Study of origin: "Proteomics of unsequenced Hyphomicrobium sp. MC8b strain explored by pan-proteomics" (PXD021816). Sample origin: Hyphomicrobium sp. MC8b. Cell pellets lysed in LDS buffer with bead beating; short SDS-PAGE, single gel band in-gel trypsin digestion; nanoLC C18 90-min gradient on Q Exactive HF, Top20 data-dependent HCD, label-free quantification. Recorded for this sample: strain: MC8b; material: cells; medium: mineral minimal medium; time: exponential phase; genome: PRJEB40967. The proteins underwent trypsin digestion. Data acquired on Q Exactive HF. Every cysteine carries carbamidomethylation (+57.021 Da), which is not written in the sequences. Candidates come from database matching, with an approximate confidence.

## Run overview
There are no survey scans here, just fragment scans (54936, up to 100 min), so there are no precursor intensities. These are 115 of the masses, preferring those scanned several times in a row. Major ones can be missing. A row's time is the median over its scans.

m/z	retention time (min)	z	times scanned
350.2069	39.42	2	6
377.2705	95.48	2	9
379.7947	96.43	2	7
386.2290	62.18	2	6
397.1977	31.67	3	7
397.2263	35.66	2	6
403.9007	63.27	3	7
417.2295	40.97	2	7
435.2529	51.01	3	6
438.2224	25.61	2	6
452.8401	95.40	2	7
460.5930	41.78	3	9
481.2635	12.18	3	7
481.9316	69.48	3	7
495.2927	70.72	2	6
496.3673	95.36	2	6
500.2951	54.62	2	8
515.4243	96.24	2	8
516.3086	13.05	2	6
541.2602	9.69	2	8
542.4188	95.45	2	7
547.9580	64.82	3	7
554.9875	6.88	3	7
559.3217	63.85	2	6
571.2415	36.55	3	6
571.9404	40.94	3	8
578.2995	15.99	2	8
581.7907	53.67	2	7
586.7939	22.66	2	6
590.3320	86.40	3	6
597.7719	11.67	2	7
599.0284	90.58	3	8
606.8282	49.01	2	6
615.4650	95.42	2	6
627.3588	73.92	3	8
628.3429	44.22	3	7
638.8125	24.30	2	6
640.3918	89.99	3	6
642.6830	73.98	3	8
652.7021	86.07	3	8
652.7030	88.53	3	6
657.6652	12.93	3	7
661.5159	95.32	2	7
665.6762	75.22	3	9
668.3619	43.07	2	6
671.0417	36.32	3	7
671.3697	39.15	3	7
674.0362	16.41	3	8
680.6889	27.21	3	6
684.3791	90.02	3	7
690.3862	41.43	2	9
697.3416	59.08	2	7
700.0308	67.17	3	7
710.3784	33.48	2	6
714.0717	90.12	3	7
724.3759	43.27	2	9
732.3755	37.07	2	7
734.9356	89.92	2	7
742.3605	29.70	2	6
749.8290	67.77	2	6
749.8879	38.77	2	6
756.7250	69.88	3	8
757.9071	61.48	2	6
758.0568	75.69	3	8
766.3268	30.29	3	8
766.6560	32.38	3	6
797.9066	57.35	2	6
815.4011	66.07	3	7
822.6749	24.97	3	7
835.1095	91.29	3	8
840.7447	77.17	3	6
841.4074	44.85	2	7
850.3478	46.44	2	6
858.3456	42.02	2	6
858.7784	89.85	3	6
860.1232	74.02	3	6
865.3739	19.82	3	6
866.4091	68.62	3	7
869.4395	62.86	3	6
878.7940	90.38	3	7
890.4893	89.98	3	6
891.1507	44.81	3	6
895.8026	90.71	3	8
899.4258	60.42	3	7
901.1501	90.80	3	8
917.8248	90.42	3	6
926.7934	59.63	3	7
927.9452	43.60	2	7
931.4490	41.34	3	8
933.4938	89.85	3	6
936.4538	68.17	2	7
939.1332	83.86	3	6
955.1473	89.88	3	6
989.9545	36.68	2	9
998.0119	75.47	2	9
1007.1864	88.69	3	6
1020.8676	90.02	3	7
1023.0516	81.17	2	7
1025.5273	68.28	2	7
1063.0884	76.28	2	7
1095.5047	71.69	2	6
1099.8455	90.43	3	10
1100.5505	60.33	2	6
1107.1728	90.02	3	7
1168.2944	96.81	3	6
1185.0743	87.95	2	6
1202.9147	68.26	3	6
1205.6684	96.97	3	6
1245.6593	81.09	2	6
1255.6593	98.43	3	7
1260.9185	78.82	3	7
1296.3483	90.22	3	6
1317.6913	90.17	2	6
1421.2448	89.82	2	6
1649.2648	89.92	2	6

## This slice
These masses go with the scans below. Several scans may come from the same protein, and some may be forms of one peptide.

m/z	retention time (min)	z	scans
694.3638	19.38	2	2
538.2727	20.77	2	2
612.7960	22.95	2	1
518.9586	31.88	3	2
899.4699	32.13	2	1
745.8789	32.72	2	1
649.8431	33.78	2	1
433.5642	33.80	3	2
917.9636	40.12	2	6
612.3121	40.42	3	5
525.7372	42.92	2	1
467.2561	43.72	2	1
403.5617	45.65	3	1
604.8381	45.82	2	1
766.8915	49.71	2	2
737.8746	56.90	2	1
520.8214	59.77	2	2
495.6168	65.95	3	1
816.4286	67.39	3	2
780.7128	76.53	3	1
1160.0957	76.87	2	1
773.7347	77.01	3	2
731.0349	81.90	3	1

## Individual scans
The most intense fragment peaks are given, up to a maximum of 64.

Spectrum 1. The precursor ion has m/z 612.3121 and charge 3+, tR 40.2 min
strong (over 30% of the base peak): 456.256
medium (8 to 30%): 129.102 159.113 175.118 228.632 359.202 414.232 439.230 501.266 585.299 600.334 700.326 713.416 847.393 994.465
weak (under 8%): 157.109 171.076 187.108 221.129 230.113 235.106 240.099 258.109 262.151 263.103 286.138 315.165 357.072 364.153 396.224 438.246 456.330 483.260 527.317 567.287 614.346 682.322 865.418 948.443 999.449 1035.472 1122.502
Identified fragments:
  175.118 y1
  262.151 y2
  359.202 y3
  456.256 y4
  228.632 y4²⁺
  585.299 y5
  700.326 y6
  847.393 y7
  948.443 y8
  1035.472 y9
  1122.502 y10
  187.108 b2
  501.266 b5
  600.334 b6
  713.416 b7
  157.109 y1-H2O
  438.246 y4-H2O
  439.230 y4-NH3
  567.287 y5-H2O
  483.260 b5-H2O
  159.113 a2
  235.106 int FD-CO
  263.103 int FD
  286.138 int GEV
  315.165 int KGE
  364.153 int TFD
  414.232 int VKGE
Candidates, best first:
1) SVKGEVISSTFDEPPSR 99%

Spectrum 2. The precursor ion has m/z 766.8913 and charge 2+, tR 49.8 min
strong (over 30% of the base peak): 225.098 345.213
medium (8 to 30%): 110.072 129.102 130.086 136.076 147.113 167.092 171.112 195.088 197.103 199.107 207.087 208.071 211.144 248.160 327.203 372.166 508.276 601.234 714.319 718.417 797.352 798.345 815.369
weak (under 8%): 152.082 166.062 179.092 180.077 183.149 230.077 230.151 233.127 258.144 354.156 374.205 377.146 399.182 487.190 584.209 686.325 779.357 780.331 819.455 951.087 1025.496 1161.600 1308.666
Identified fragments:
  147.113 y1
  248.160 y2
  345.213 y3
  508.276 y4
  718.417 y6
  819.455 y7
  1161.600 y10
  1308.666 y11
  225.098 b2
  372.166 b3
  487.190 b4
  601.234 b5
  714.319 b6
  815.369 b7
  1025.496 b9
  129.102 y1-H2O
  130.086 y1-NH3
  230.151 y2-H2O
  327.203 y3-H2O
  207.087 b2-H2O
  354.156 b3-H2O
  584.209 b5-NH3
  797.352 b7-H2O
  798.345 b7-NH3
  399.182 b7-H2O²⁺
  197.103 a2
  686.325 a6
  171.112 int TP-CO
  183.149 int PL-CO
  199.107 int TP
  211.144 int PL
  230.077 int DN
  374.205 int PLY
  377.146 int FDN
  110.072 Imm-H
  136.076 Imm-Y
Candidates, best first:
1) SHFDNLTPLYPTK 99%

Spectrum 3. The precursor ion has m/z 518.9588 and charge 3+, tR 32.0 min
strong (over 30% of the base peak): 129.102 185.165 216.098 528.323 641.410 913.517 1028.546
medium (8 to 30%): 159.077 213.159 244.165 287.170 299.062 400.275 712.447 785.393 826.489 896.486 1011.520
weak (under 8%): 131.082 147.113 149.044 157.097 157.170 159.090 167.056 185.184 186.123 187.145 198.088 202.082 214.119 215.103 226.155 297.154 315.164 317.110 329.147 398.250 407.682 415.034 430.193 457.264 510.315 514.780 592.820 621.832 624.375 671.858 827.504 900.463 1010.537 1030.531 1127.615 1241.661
Identified fragments:
  147.113 y1
  244.165 y2
  528.323 y4
  641.410 y5
  712.447 y6
  826.489 y7
  913.517 y8
  457.264 y8²⁺
  1028.546 y9
  514.780 y9²⁺
  1127.615 y10
  592.820 y11²⁺
  1241.661 y12
  671.858 y13²⁺
  213.159 b2
  129.102 y1-H2O
  226.155 y2-H2O
  510.315 y4-H2O
  896.486 y8-NH3
  1010.537 y9-H2O
  1011.520 y9-NH3
  185.165 a2
  131.082 int TG-CO
  157.097 int GV
  159.077 int TG
  198.088 int TGG-H2O
  202.082 int SN
  214.119 int GGV
  215.103 int VD
  216.098 int TGG
  315.164 int TGGV
  317.110 int DSN
  329.147 int GGVD
  398.250 int LQR
Candidates, best first:
1) VLTGGVDSNALQRPK 99%

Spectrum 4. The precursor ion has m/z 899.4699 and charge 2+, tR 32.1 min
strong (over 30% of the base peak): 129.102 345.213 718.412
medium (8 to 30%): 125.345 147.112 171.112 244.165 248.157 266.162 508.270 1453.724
Relative to scan 2, the neutral mass is about 265.16 Da heavier. The peaks in common include scan 2's y1, y2, y3, y4 and y6.
Identified fragments:
  147.112 y1
  248.157 y2
  345.213 y3
  508.270 y4
  718.412 y6
  266.162 b2
  1453.724 b12
  129.102 y1-H2O
Candidates, best first:
1) HKSHFDNLTPLYPTK 90%

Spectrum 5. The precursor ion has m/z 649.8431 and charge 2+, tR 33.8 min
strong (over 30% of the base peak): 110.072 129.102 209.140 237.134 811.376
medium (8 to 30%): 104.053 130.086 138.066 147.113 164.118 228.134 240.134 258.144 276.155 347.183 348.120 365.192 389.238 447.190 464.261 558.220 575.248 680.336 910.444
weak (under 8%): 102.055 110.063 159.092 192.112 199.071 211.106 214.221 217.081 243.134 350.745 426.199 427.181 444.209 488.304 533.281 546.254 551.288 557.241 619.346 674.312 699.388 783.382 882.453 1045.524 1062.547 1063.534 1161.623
Identified fragments:
  147.113 y1
  276.155 y2
  389.238 y3
  488.304 y4
  619.346 y5
  1062.547 y9
  1161.623 y10
  237.134 b2
  365.192 b3
  464.261 b4
  551.288 b5
  680.336 b6
  811.376 b7
  910.444 b8
  129.102 y1-H2O
  130.086 y1-NH3
  258.144 y2-H2O
  1045.524 y9-NH3
  347.183 b3-H2O
  533.281 b5-H2O
  209.140 a2
  783.382 a7
  882.453 a8
  199.071 int SE-H2O
  217.081 int SE
  228.134 int VQ
  243.134 int IE
  348.120 int SEM
  444.209 int QVSE
  447.190 int VSEM
  102.055 Imm-E
  104.053 Imm-M
  110.072 Imm-H
Candidates, best first:
1) HVQVSEMVIEK 99%

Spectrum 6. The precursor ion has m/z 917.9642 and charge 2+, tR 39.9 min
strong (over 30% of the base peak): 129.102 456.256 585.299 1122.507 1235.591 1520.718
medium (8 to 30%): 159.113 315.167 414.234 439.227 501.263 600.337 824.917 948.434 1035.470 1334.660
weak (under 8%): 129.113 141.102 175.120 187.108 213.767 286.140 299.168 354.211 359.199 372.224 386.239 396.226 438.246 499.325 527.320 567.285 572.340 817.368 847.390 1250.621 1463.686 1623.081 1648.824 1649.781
Same neutral mass as scan 1, at another charge and at about the same time. The peaks in common include scan 1's y1, y3, y4, y5, y7, y8, y9 and y10.
Identified fragments:
  175.120 y1
  359.199 y3
  456.256 y4
  585.299 y5
  847.390 y7
  948.434 y8
  1035.470 y9
  1122.507 y10
  1235.591 y11
  1334.660 y12
  1463.686 y13
  1520.718 y14
  1648.824 y15
  824.917 y15²⁺
  187.108 b2
  372.224 b4
  501.263 b5
  600.337 b6
  1250.621 b12
  438.246 y4-H2O
  439.227 y4-NH3
  567.285 y5-H2O
  354.211 b4-H2O
  159.113 a2
  572.340 a6
  286.140 int GEV
  315.167 int KGE
  414.234 int VKGE
  129.113 Imm-R
Candidates, best first:
1) SVKGEVISSTFDEPPSR 99%

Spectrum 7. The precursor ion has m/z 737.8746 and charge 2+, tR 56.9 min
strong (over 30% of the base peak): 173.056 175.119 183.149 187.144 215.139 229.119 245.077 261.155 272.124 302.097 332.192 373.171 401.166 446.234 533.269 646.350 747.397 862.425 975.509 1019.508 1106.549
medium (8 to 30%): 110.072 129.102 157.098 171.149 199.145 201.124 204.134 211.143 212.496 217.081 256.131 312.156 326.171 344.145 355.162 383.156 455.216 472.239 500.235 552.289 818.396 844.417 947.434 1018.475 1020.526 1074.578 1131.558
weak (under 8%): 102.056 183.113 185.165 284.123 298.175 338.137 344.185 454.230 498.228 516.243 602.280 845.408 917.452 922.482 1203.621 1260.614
Identified fragments:
  175.119 y1
  818.396 y6
  947.434 y7
  1018.475 y8
  1131.558 y9
  215.139 b2
  344.185 b3
  326.171 b3-H2O
  187.144 a2
  102.056 Imm-E
  110.072 Imm-H
Candidates, best first:
1) TLELAEHEFMVR 99%

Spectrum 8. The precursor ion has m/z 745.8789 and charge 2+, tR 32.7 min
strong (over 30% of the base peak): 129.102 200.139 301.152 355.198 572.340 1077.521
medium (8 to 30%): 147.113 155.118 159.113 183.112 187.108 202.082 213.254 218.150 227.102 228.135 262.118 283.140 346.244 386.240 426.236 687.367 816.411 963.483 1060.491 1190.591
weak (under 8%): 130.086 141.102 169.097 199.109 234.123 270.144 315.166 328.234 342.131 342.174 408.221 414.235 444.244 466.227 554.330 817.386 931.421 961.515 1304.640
Identified fragments:
  147.113 y1
  218.150 y2
  346.244 y3
  572.340 y5
  687.367 y6
  816.411 y7
  963.483 y8
  1077.521 y9
  1190.591 y10
  1304.640 y11
  187.108 b2
  301.152 b3
  414.235 b4
  129.102 y1-H2O
  130.086 y1-NH3
  200.139 y2-H2O
  328.234 y3-H2O
  554.330 y5-H2O
  1060.491 y9-NH3
  169.097 b2-H2O
  283.140 b3-H2O
  159.113 a2
  386.240 a4
  199.109 int PE-CO
  202.082 int SN
  227.102 int PE
  228.135 int NI
  234.123 int NF-CO
  262.118 int NF
  315.166 int SNI
  342.131 int EDP
  355.198 int PEK
  426.236 int PEKA
Candidates, best first:
1) VSNINFEDPEKAK 99%

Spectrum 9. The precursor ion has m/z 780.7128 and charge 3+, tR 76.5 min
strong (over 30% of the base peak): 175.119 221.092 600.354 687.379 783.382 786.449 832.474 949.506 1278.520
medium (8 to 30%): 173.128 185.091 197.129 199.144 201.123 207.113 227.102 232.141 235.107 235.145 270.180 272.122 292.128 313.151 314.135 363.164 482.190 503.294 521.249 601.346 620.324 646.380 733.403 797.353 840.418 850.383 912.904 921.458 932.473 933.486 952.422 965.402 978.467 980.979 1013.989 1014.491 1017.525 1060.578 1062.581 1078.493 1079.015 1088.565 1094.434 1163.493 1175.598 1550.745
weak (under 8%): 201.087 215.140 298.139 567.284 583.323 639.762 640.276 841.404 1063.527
Identified fragments:
  175.119 y1
  503.294 y4
  600.354 y5
  687.379 y6
  786.449 y7
  949.506 y8
  1062.581 y9
  783.382 y14²⁺
  921.458 y16²⁺
  978.467 y17²⁺
  1013.989 y18²⁺
  185.091 b2
  314.135 b3
  1163.493 b11
  1278.520 b12
  583.323 y5-NH3
  932.473 y8-NH3
  482.190 b5-NH3
  201.087 int EA
  227.102 int PE
  272.122 int SPS
  298.139 int PEA
  313.151 int PSQ
Candidates, best first:
1) SPEANYLPGPDDIYVSPSQIR plus a sodium ion in place of a proton (+21.982 Da), site not determined 90%

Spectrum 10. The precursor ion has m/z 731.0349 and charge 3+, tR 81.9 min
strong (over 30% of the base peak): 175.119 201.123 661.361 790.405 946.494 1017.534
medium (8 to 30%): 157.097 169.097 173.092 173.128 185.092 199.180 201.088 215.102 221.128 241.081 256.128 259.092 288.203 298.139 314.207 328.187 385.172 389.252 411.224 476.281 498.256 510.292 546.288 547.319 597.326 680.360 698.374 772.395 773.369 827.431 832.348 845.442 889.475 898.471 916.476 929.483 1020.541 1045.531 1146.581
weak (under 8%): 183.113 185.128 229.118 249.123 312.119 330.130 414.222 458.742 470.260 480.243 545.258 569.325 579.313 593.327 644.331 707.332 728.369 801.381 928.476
Identified fragments:
  175.119 y1
  288.203 y2
  389.252 y3
  476.281 y4
  547.319 y5
  661.361 y6
  790.405 y7
  889.475 y8
  946.494 y9
  1017.534 y10
  1146.581 y11
  185.092 b2
  256.128 b3
  385.172 b4
  498.256 b5
  597.326 b6
  698.374 b7
  845.442 b8
  916.476 b9
  1045.531 b10
  644.331 y6-NH3
  772.395 y7-H2O
  928.476 y9-H2O
  480.243 b5-H2O
  579.313 b6-H2O
  680.360 b7-H2O
  827.431 b8-H2O
  898.471 b9-H2O
  157.097 a2
  470.260 a5
  169.097 int PA
  173.092 int AE-CO
  173.128 int VT-CO
  183.113 int VT-H2O
  201.088 int AE
  201.123 int VT
  221.128 int TF-CO
  229.118 int VE
  241.081 int EE-H2O
  249.123 int TF
  259.092 int EE
  298.139 int PAE
  312.119 int AEE-H2O
  314.207 int LVT
  330.130 int AEE
  411.224 int PAEL
  510.292 int PAELV
Candidates, best first:
1) SPAELVTFAEEAGVENASTLR 99%

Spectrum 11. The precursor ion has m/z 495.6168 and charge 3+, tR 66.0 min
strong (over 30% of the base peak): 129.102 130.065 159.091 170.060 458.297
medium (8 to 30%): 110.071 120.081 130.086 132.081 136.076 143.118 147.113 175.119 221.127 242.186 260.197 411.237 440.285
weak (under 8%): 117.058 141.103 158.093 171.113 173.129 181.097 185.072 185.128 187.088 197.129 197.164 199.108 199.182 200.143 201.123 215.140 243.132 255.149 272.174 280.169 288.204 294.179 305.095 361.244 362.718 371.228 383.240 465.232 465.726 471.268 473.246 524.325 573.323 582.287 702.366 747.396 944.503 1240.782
Identified fragments:
  147.113 y1
  260.197 y2
  361.244 y3
  458.297 y4
  573.323 y5
  702.366 y6
  129.102 y1-H2O
  130.086 y1-NH3
  242.186 y2-H2O
  440.285 y4-H2O
  411.237 b3-NH3
  524.325 b4-NH3
  383.240 b6-H2O²⁺
  272.174 a2
  371.228 int KLE
  159.091 Imm-W
Candidates, best first:
1) WLKLEIEDPTIK 99%

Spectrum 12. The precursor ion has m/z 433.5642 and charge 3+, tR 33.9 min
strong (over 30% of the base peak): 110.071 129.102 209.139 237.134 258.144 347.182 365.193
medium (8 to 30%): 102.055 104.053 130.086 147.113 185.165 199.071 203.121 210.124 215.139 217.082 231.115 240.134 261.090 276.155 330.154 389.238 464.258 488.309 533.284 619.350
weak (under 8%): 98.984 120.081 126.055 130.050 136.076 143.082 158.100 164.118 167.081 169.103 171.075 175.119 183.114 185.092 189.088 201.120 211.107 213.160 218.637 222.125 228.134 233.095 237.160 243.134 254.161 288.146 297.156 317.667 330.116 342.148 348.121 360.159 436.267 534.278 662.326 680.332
Same neutral mass as scan 5, at another charge and at about the same time. Recurring here: scan 5's b3, b4, b6, y1, y2, y3, y4 and y5.
Identified fragments:
  147.113 y1
  276.155 y2
  389.238 y3
  488.309 y4
  619.350 y5
  237.134 b2
  365.193 b3
  464.258 b4
  680.332 b6
  129.102 y1-H2O
  130.086 y1-NH3
  258.144 y2-H2O
  347.182 b3-H2O
  533.284 b5-H2O
  662.326 b6-H2O
  209.139 a2
  436.267 a4
  185.165 int VI-CO
  189.088 int SE-CO
  199.071 int SE-H2O
  203.121 int MV-CO
  213.160 int VI
  215.139 int IE-CO
  217.082 int SE
  228.134 int VQ
  231.115 int MV
  233.095 int EM-CO
  243.134 int IE
  261.090 int EM
  342.148 int EMV-H2O
  348.121 int SEM
  360.159 int EMV
  102.055 Imm-E
  104.053 Imm-M
  110.071 Imm-H
Candidates, best first:
1) HVQVSEMVIEK 99%

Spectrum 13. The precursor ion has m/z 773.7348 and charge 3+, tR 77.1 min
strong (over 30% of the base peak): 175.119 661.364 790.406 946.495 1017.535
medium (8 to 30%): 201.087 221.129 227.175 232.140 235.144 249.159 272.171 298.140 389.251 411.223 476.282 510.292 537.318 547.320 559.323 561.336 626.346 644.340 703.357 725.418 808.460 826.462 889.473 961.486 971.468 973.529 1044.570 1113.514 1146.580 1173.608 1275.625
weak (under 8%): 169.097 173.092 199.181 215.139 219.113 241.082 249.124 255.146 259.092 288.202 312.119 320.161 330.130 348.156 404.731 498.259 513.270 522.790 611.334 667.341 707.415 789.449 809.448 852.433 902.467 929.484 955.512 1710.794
Relative to scan 10, this peptide measures about 128.10 Da heavier. Shared peaks include scan 10's y4, y5, y6, y7, y8, y9, y10 and y11. Shifted by that mass: scan 10's b4 to 513.270 (b5 here), b5 to 626.346 (b6 here), b6 to 725.418 (b7 here), b7 to 826.462 (b8 here), b8 to 973.529 (b9 here).
Identified fragments:
  175.119 y1
  288.202 y2
  389.251 y3
  476.282 y4
  547.320 y5
  661.364 y6
  790.406 y7
  889.473 y8
  946.495 y9
  1017.535 y10
  1146.580 y11
  1275.625 y12
  513.270 b5
  626.346 b6
  725.418 b7
  826.462 b8
  973.529 b9
  1044.570 b10
  522.790 b10²⁺
  1173.608 b11
  644.340 y6-NH3
  707.415 b7-H2O
  808.460 b8-H2O
  809.448 b8-NH3
  404.731 b8-H2O²⁺
  955.512 b9-H2O
  169.097 int PA
  173.092 int AE-CO
  201.087 int AE
  215.139 int TL
  219.113 int FA
  221.129 int TF-CO
  241.082 int EE-H2O
  249.124 int TF
  259.092 int EE
  298.140 int PAE
  312.119 int AEE-H2O
  320.161 int TFA
  330.130 int AEE
  348.156 int FAE
  411.223 int PAEL
  510.292 int PAELV
Candidates, best first:
1) KSPAELVTFAEEAGVENASTLR 99%

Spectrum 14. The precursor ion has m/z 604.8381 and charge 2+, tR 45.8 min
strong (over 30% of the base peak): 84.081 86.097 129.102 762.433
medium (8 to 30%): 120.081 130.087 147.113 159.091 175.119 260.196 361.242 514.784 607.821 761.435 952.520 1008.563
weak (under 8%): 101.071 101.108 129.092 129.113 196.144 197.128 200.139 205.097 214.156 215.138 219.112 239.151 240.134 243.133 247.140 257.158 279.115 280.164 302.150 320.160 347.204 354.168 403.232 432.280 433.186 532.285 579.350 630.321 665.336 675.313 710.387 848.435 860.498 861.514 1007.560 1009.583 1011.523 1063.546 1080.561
Identified fragments:
  147.113 y1
  260.196 y2
  361.242 y3
  432.280 y4
  579.350 y5
  710.387 y6
  952.520 y8
  1080.561 y9
  257.158 b2
  630.321 b5
  848.435 b7
  129.102 y1-H2O
  130.087 y1-NH3
  403.232 y7-H2O²⁺
  1063.546 y9-NH3
  532.285 y9-NH3²⁺
  239.151 b2-H2O
  240.134 b2-NH3
  101.108 a1
  302.150 int FAT-H2O
  320.160 int FAT
  84.081 Imm-K-NH3
  86.097 Imm-L/I
  101.071 Imm-Q
  120.081 Imm-F
Candidates, best first:
1) KQELMFATLK 99%

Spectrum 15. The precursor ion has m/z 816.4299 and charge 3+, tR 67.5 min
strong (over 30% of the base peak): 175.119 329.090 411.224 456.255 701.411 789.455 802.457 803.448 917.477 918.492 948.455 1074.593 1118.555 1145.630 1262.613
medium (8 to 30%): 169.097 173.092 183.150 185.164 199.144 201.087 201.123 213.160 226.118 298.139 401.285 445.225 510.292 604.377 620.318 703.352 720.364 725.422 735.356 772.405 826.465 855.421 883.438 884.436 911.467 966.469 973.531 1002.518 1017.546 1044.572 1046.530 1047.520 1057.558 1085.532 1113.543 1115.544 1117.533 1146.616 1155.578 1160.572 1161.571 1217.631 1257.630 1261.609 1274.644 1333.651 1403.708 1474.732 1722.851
Against scan 13, the neutral mass is about 128.09 Da heavier. Recurring here: that scan's b7, b8, b9 and b10. Shifted by that mass: scan 13's y4 to 604.377 (y5 here), y6 to 789.455 (y7 here), y7 to 918.492 (y8 here), y9 to 1074.593 (y10 here), y10 to 1145.630 (y11 here).
Identified fragments:
  604.377 y5
  789.455 y7
  918.492 y8
  1074.593 y10
  1145.630 y11
  1403.708 y13
  1474.732 y14
  1722.851 y16
  911.467 y17²⁺
  725.422 b7
  826.465 b8
  973.531 b9
  1044.572 b10
  1057.558 y10-NH3
  1257.630 y12-NH3
  298.139 int PAE
  411.224 int PAEL
  510.292 int PAELV
Candidates, best first:
1) KSPAELVTFAEEAGVENASTLRK 90%

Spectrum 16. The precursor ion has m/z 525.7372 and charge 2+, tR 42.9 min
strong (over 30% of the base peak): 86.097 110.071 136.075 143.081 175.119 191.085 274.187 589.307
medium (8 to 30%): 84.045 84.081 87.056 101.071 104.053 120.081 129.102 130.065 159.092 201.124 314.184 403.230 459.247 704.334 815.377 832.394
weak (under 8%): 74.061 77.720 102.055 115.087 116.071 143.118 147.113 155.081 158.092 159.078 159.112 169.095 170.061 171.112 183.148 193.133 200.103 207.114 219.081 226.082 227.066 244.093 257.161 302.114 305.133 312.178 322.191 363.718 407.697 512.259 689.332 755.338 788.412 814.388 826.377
Identified fragments:
  175.119 y1
  274.187 y2
  403.230 y3
  589.307 y4
  704.334 y5
  832.394 y6
  219.081 b2
  158.092 y1-NH3
  257.161 y2-NH3
  814.388 y6-H2O
  407.697 y6-H2O²⁺
  191.085 a2
  84.045 Imm-E-H2O
  101.071 Imm-Q
  102.055 Imm-E
  104.053 Imm-M
  159.092 Imm-W
Candidates, best first:
1) SMQDWEVR 99%

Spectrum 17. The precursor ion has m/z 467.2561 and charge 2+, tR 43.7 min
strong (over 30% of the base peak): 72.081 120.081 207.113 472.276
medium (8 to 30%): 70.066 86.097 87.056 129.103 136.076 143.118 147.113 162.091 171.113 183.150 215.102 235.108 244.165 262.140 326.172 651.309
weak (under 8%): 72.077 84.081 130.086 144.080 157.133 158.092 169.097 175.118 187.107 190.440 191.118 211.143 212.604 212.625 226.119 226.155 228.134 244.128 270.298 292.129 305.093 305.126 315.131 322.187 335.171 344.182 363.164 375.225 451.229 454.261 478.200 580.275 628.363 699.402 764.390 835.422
Identified fragments:
  147.113 y1
  262.140 y2
  375.225 y3
  472.276 y4
  699.402 y6
  235.108 b2
  129.103 y1-H2O
  130.086 y1-NH3
  244.128 y2-H2O
  454.261 y4-H2O
  207.113 a2
  183.150 int IP-CO
  211.143 int IP
  228.134 int NI
  326.172 int PLD
  70.066 Imm-P
  84.081 Imm-K-NH3
  86.097 Imm-L/I
  87.056 Imm-N
  120.081 Imm-F
Candidates, best first:
1) SFNIPLDK 85%

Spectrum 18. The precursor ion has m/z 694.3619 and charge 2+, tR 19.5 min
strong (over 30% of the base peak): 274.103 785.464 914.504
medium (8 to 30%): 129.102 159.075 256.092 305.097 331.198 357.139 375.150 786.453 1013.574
Identified fragments:
  331.198 y3
  785.464 y7
  914.504 y8
  1013.574 y9
  159.075 b2
  274.103 b3
  375.150 b4
  129.102 y1-H2O
  256.092 b3-H2O
  357.139 b4-H2O
Candidates, best first:
1) TGDTVEGQIRSPK 99%

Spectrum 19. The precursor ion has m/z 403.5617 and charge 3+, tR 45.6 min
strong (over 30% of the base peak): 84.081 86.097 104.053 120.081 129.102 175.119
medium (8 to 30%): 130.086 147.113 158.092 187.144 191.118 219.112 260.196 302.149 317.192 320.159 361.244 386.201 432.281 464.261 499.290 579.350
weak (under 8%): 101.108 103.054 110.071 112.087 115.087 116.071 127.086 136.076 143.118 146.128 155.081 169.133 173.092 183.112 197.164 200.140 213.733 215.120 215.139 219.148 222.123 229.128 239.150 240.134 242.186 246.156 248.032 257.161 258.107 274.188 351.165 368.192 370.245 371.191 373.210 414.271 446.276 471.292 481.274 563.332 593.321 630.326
The same neutral mass as scan 14, at another charge and at about the same time. The peaks in common include scan 14's b2, b5, y1, y2, y3, y4 and y5.
Identified fragments:
  147.113 y1
  260.196 y2
  361.244 y3
  432.281 y4
  579.350 y5
  257.161 b2
  386.201 b3
  499.290 b4
  630.326 b5
  129.102 y1-H2O
  130.086 y1-NH3
  242.186 y2-H2O
  414.271 y4-H2O
  239.150 b2-H2O
  240.134 b2-NH3
  120.081 b2-H2O²⁺
  368.192 b3-H2O
  481.274 b4-H2O
  101.108 a1
  471.292 a4
  155.081 int AT-H2O
  173.092 int AT
  187.144 int TL-CO
  191.118 int FA-CO
  215.139 int TL
  219.112 int FA
  258.107 int QE
  302.149 int FAT-H2O
  320.159 int FAT
  371.191 int QEL
  84.081 Imm-K-NH3
  86.097 Imm-L/I
  104.053 Imm-M
Candidates, best first:
1) KQELMFATLK 99%
Another precursor seems to contribute: AKFVPTVFAAR (3+, m/z 402.90): y1 175.119, b2 200.140, y2 246.156, y3 317.192, b4 446.276, y4 464.261, y5 563.332

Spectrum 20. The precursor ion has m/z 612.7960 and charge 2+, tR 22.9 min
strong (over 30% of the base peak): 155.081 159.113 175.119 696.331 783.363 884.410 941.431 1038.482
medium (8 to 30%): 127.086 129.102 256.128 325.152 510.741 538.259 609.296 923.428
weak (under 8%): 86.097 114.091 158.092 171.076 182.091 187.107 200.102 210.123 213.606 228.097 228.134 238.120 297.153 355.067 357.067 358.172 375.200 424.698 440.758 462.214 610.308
Identified fragments:
  175.119 y1
  375.200 y3
  538.259 y4
  609.296 y5
  696.331 y6
  783.363 y7
  884.410 y8
  941.431 y9
  1038.482 y10
  187.107 b2
  158.092 y1-NH3
  358.172 y3-NH3
  923.428 y9-H2O
  462.214 y9-H2O²⁺
  510.741 y10-H2O²⁺
  159.113 a2
  127.086 int PG-CO
  155.081 int PG
  238.120 int PGT-H2O
  256.128 int PGT
Candidates, best first:
1) SVPGTSSAYAER 99%

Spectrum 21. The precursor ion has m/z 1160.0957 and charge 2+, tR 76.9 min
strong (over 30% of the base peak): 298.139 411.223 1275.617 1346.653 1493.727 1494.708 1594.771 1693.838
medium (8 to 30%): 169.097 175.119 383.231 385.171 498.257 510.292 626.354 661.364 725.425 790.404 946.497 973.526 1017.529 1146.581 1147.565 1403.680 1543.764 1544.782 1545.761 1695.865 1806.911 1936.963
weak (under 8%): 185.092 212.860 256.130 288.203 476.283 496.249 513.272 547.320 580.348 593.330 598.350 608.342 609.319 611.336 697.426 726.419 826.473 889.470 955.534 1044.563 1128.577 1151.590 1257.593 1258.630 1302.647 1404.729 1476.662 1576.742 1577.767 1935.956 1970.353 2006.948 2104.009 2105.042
The same neutral mass as scan 13, at another charge and at about the same time. Recurring here: scan 13's y5, y6, y7, y8, y9, y10, y11 and y12.
Identified fragments:
  175.119 y1
  288.203 y2
  476.283 y4
  547.320 y5
  661.364 y6
  790.404 y7
  889.470 y8
  946.497 y9
  1017.529 y10
  1146.581 y11
  1275.617 y12
  1346.653 y13
  1493.727 y14
  1594.771 y15
  1693.838 y16
  1806.911 y17
  1935.956 y18
  513.272 b5
  626.354 b6
  725.425 b7
  826.473 b8
  973.526 b9
  1044.563 b10
  1302.647 b12
  1128.577 y11-H2O
  1257.593 y12-H2O
  1576.742 y15-H2O
  1577.767 y15-NH3
  496.249 b5-NH3
  608.342 b6-H2O
  609.319 b6-NH3
  955.534 b9-H2O
  697.426 a7
  1151.590 parent-NH3²⁺
  169.097 int PA
  185.092 int SP
  256.130 int SPA
  298.139 int PAE
  385.171 int SPAE
  411.223 int PAEL
  510.292 int PAELV
  611.336 int PAELVT
  1936.963 y18 isotope
Candidates, best first:
1) KSPAELVTFAEEAGVENASTLR 99%

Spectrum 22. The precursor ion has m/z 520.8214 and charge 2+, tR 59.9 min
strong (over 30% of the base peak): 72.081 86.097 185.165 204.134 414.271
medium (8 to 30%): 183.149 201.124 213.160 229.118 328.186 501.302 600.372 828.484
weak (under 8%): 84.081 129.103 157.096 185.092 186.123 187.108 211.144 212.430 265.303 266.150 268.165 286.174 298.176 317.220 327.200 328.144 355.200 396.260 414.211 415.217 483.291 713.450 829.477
Identified fragments:
  204.134 y2
  317.220 y3
  414.271 y4
  501.302 y5
  600.372 y6
  713.450 y7
  828.484 y8
  213.160 b2
  328.186 b3
  129.103 y1-H2O
  186.123 y2-H2O
  187.108 y2-NH3
  396.260 y4-H2O
  483.291 y5-H2O
  185.165 a2
  157.096 int SP-CO
  183.149 int PL-CO
  185.092 int SP
  201.124 int ID-CO
  211.144 int PL
  229.118 int ID
  268.165 int PLG
  298.176 int SPL
  355.200 int SPLG
  415.217 int DIVS
  72.081 Imm-V
  84.081 Imm-K-NH3
  86.097 Imm-L/I
Candidates, best first:
1) VIDIVSPLGK 99%

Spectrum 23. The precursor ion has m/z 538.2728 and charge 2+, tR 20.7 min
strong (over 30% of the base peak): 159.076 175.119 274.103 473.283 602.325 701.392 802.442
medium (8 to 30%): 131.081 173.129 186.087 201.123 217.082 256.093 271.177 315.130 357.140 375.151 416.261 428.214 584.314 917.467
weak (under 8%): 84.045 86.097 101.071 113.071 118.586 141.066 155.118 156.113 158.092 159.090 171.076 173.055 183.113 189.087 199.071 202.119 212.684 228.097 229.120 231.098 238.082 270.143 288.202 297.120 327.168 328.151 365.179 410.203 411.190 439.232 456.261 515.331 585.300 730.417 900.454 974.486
Relative to scan 18, this peptide measures about 312.18 Da lighter. The peaks in common include scan 18's b2, b3 and b4. Shifted by that mass: that scan's y7 to 473.283 (y4 here), y8 to 602.325 (y5 here), y9 to 701.392 (y6 here).
Identified fragments:
  175.119 y1
  288.202 y2
  416.261 y3
  473.283 y4
  602.325 y5
  701.392 y6
  802.442 y7
  917.467 y8
  974.486 y9
  159.076 b2
  274.103 b3
  375.151 b4
  158.092 y1-NH3
  271.177 y2-NH3
  456.261 y4-NH3
  584.314 y5-H2O
  585.300 y5-NH3
  141.066 b2-H2O
  256.093 b3-H2O
  357.140 b4-H2O
  131.081 a2
  173.055 int GD
  173.129 int TV-CO
  183.113 int TV-H2O
  186.087 int GQ
  189.087 int DT-CO
  199.071 int DT-H2O
  201.123 int TV
  217.082 int DT
  229.120 int VE
  297.120 int EGQ-H2O
  315.130 int EGQ
  428.214 int EGQI
  84.045 Imm-E-H2O
  86.097 Imm-L/I
  101.071 Imm-Q
Candidates, best first:
1) TGDTVEGQIR 99%

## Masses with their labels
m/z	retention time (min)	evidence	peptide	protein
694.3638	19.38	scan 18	TGDTVEGQIRSPK	rho
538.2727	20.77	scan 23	TGDTVEGQIR	rho
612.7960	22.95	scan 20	SVPGTSSAYAER	Cu(I)/Ag(I) efflux system membrane protein CusA/SilA (A0A1I7NK23)
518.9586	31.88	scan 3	VLTGGVDSNALQRPK	rho
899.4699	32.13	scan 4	HKSHFDNLTPLYPTK	rho
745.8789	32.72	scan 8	VSNINFEDPEKAK	rho
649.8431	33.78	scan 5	HVQVSEMVIEK	rho
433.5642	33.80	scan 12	HVQVSEMVIEK	rho
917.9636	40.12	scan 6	SVKGEVISSTFDEPPSR	rho
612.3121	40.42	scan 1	SVKGEVISSTFDEPPSR	rho
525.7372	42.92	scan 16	SMQDWEVR	Cu(I)/Ag(I) efflux system membrane protein CusA/SilA (A0A1I7NK23)
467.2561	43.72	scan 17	SFNIPLDK	Cu(I)/Ag(I) efflux system membrane protein CusA/SilA (A0A1I7NK23)
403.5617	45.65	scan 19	KQELMFATLK	rho
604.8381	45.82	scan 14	KQELMFATLK	rho
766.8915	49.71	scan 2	SHFDNLTPLYPTK	rho
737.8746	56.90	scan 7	TLELAEHEFMVR	Cu(I)/Ag(I) efflux system membrane protein CusA/SilA (A0A1I7NK23)
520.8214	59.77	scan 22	VIDIVSPLGK	rho
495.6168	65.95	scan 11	WLKLEIEDPTIK	rho
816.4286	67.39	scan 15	KSPAELVTFAEEAGVENASTLRK	a variant or close relative of rho
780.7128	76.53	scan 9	SPEANYLPGPDDIYVSPSQIR with a sodium ion in place of a proton (+21.982 Da); the site is not settled	rho
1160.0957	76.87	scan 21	KSPAELVTFAEEAGVENASTLR	a variant or close relative of rho
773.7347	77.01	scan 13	KSPAELVTFAEEAGVENASTLR	a variant or close relative of rho
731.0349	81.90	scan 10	SPAELVTFAEEAGVENASTLR	a variant or close relative of rho

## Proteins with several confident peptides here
- Scans 1, 2, 3, 4, 5, 6, 8, 9, 10, 11, 12, 13, 14, 15, 18, 19, 21, 22 and 23: 15 peptides of Transcription termination factor Rho (rho, N0BBI6, Hyphomicrobium denitrificans) or of its close relatives.
- Scans 7, 16, 17 and 20: 4 peptides of Cu(I)/Ag(I) efflux system membrane protein CusA/SilA (SAMN04488557_2453, A0A1I7NK23, Hyphomicrobium facile). These scans cover residues 156-163, 196-203, 219-230 and 695-706 of its 1053 residues.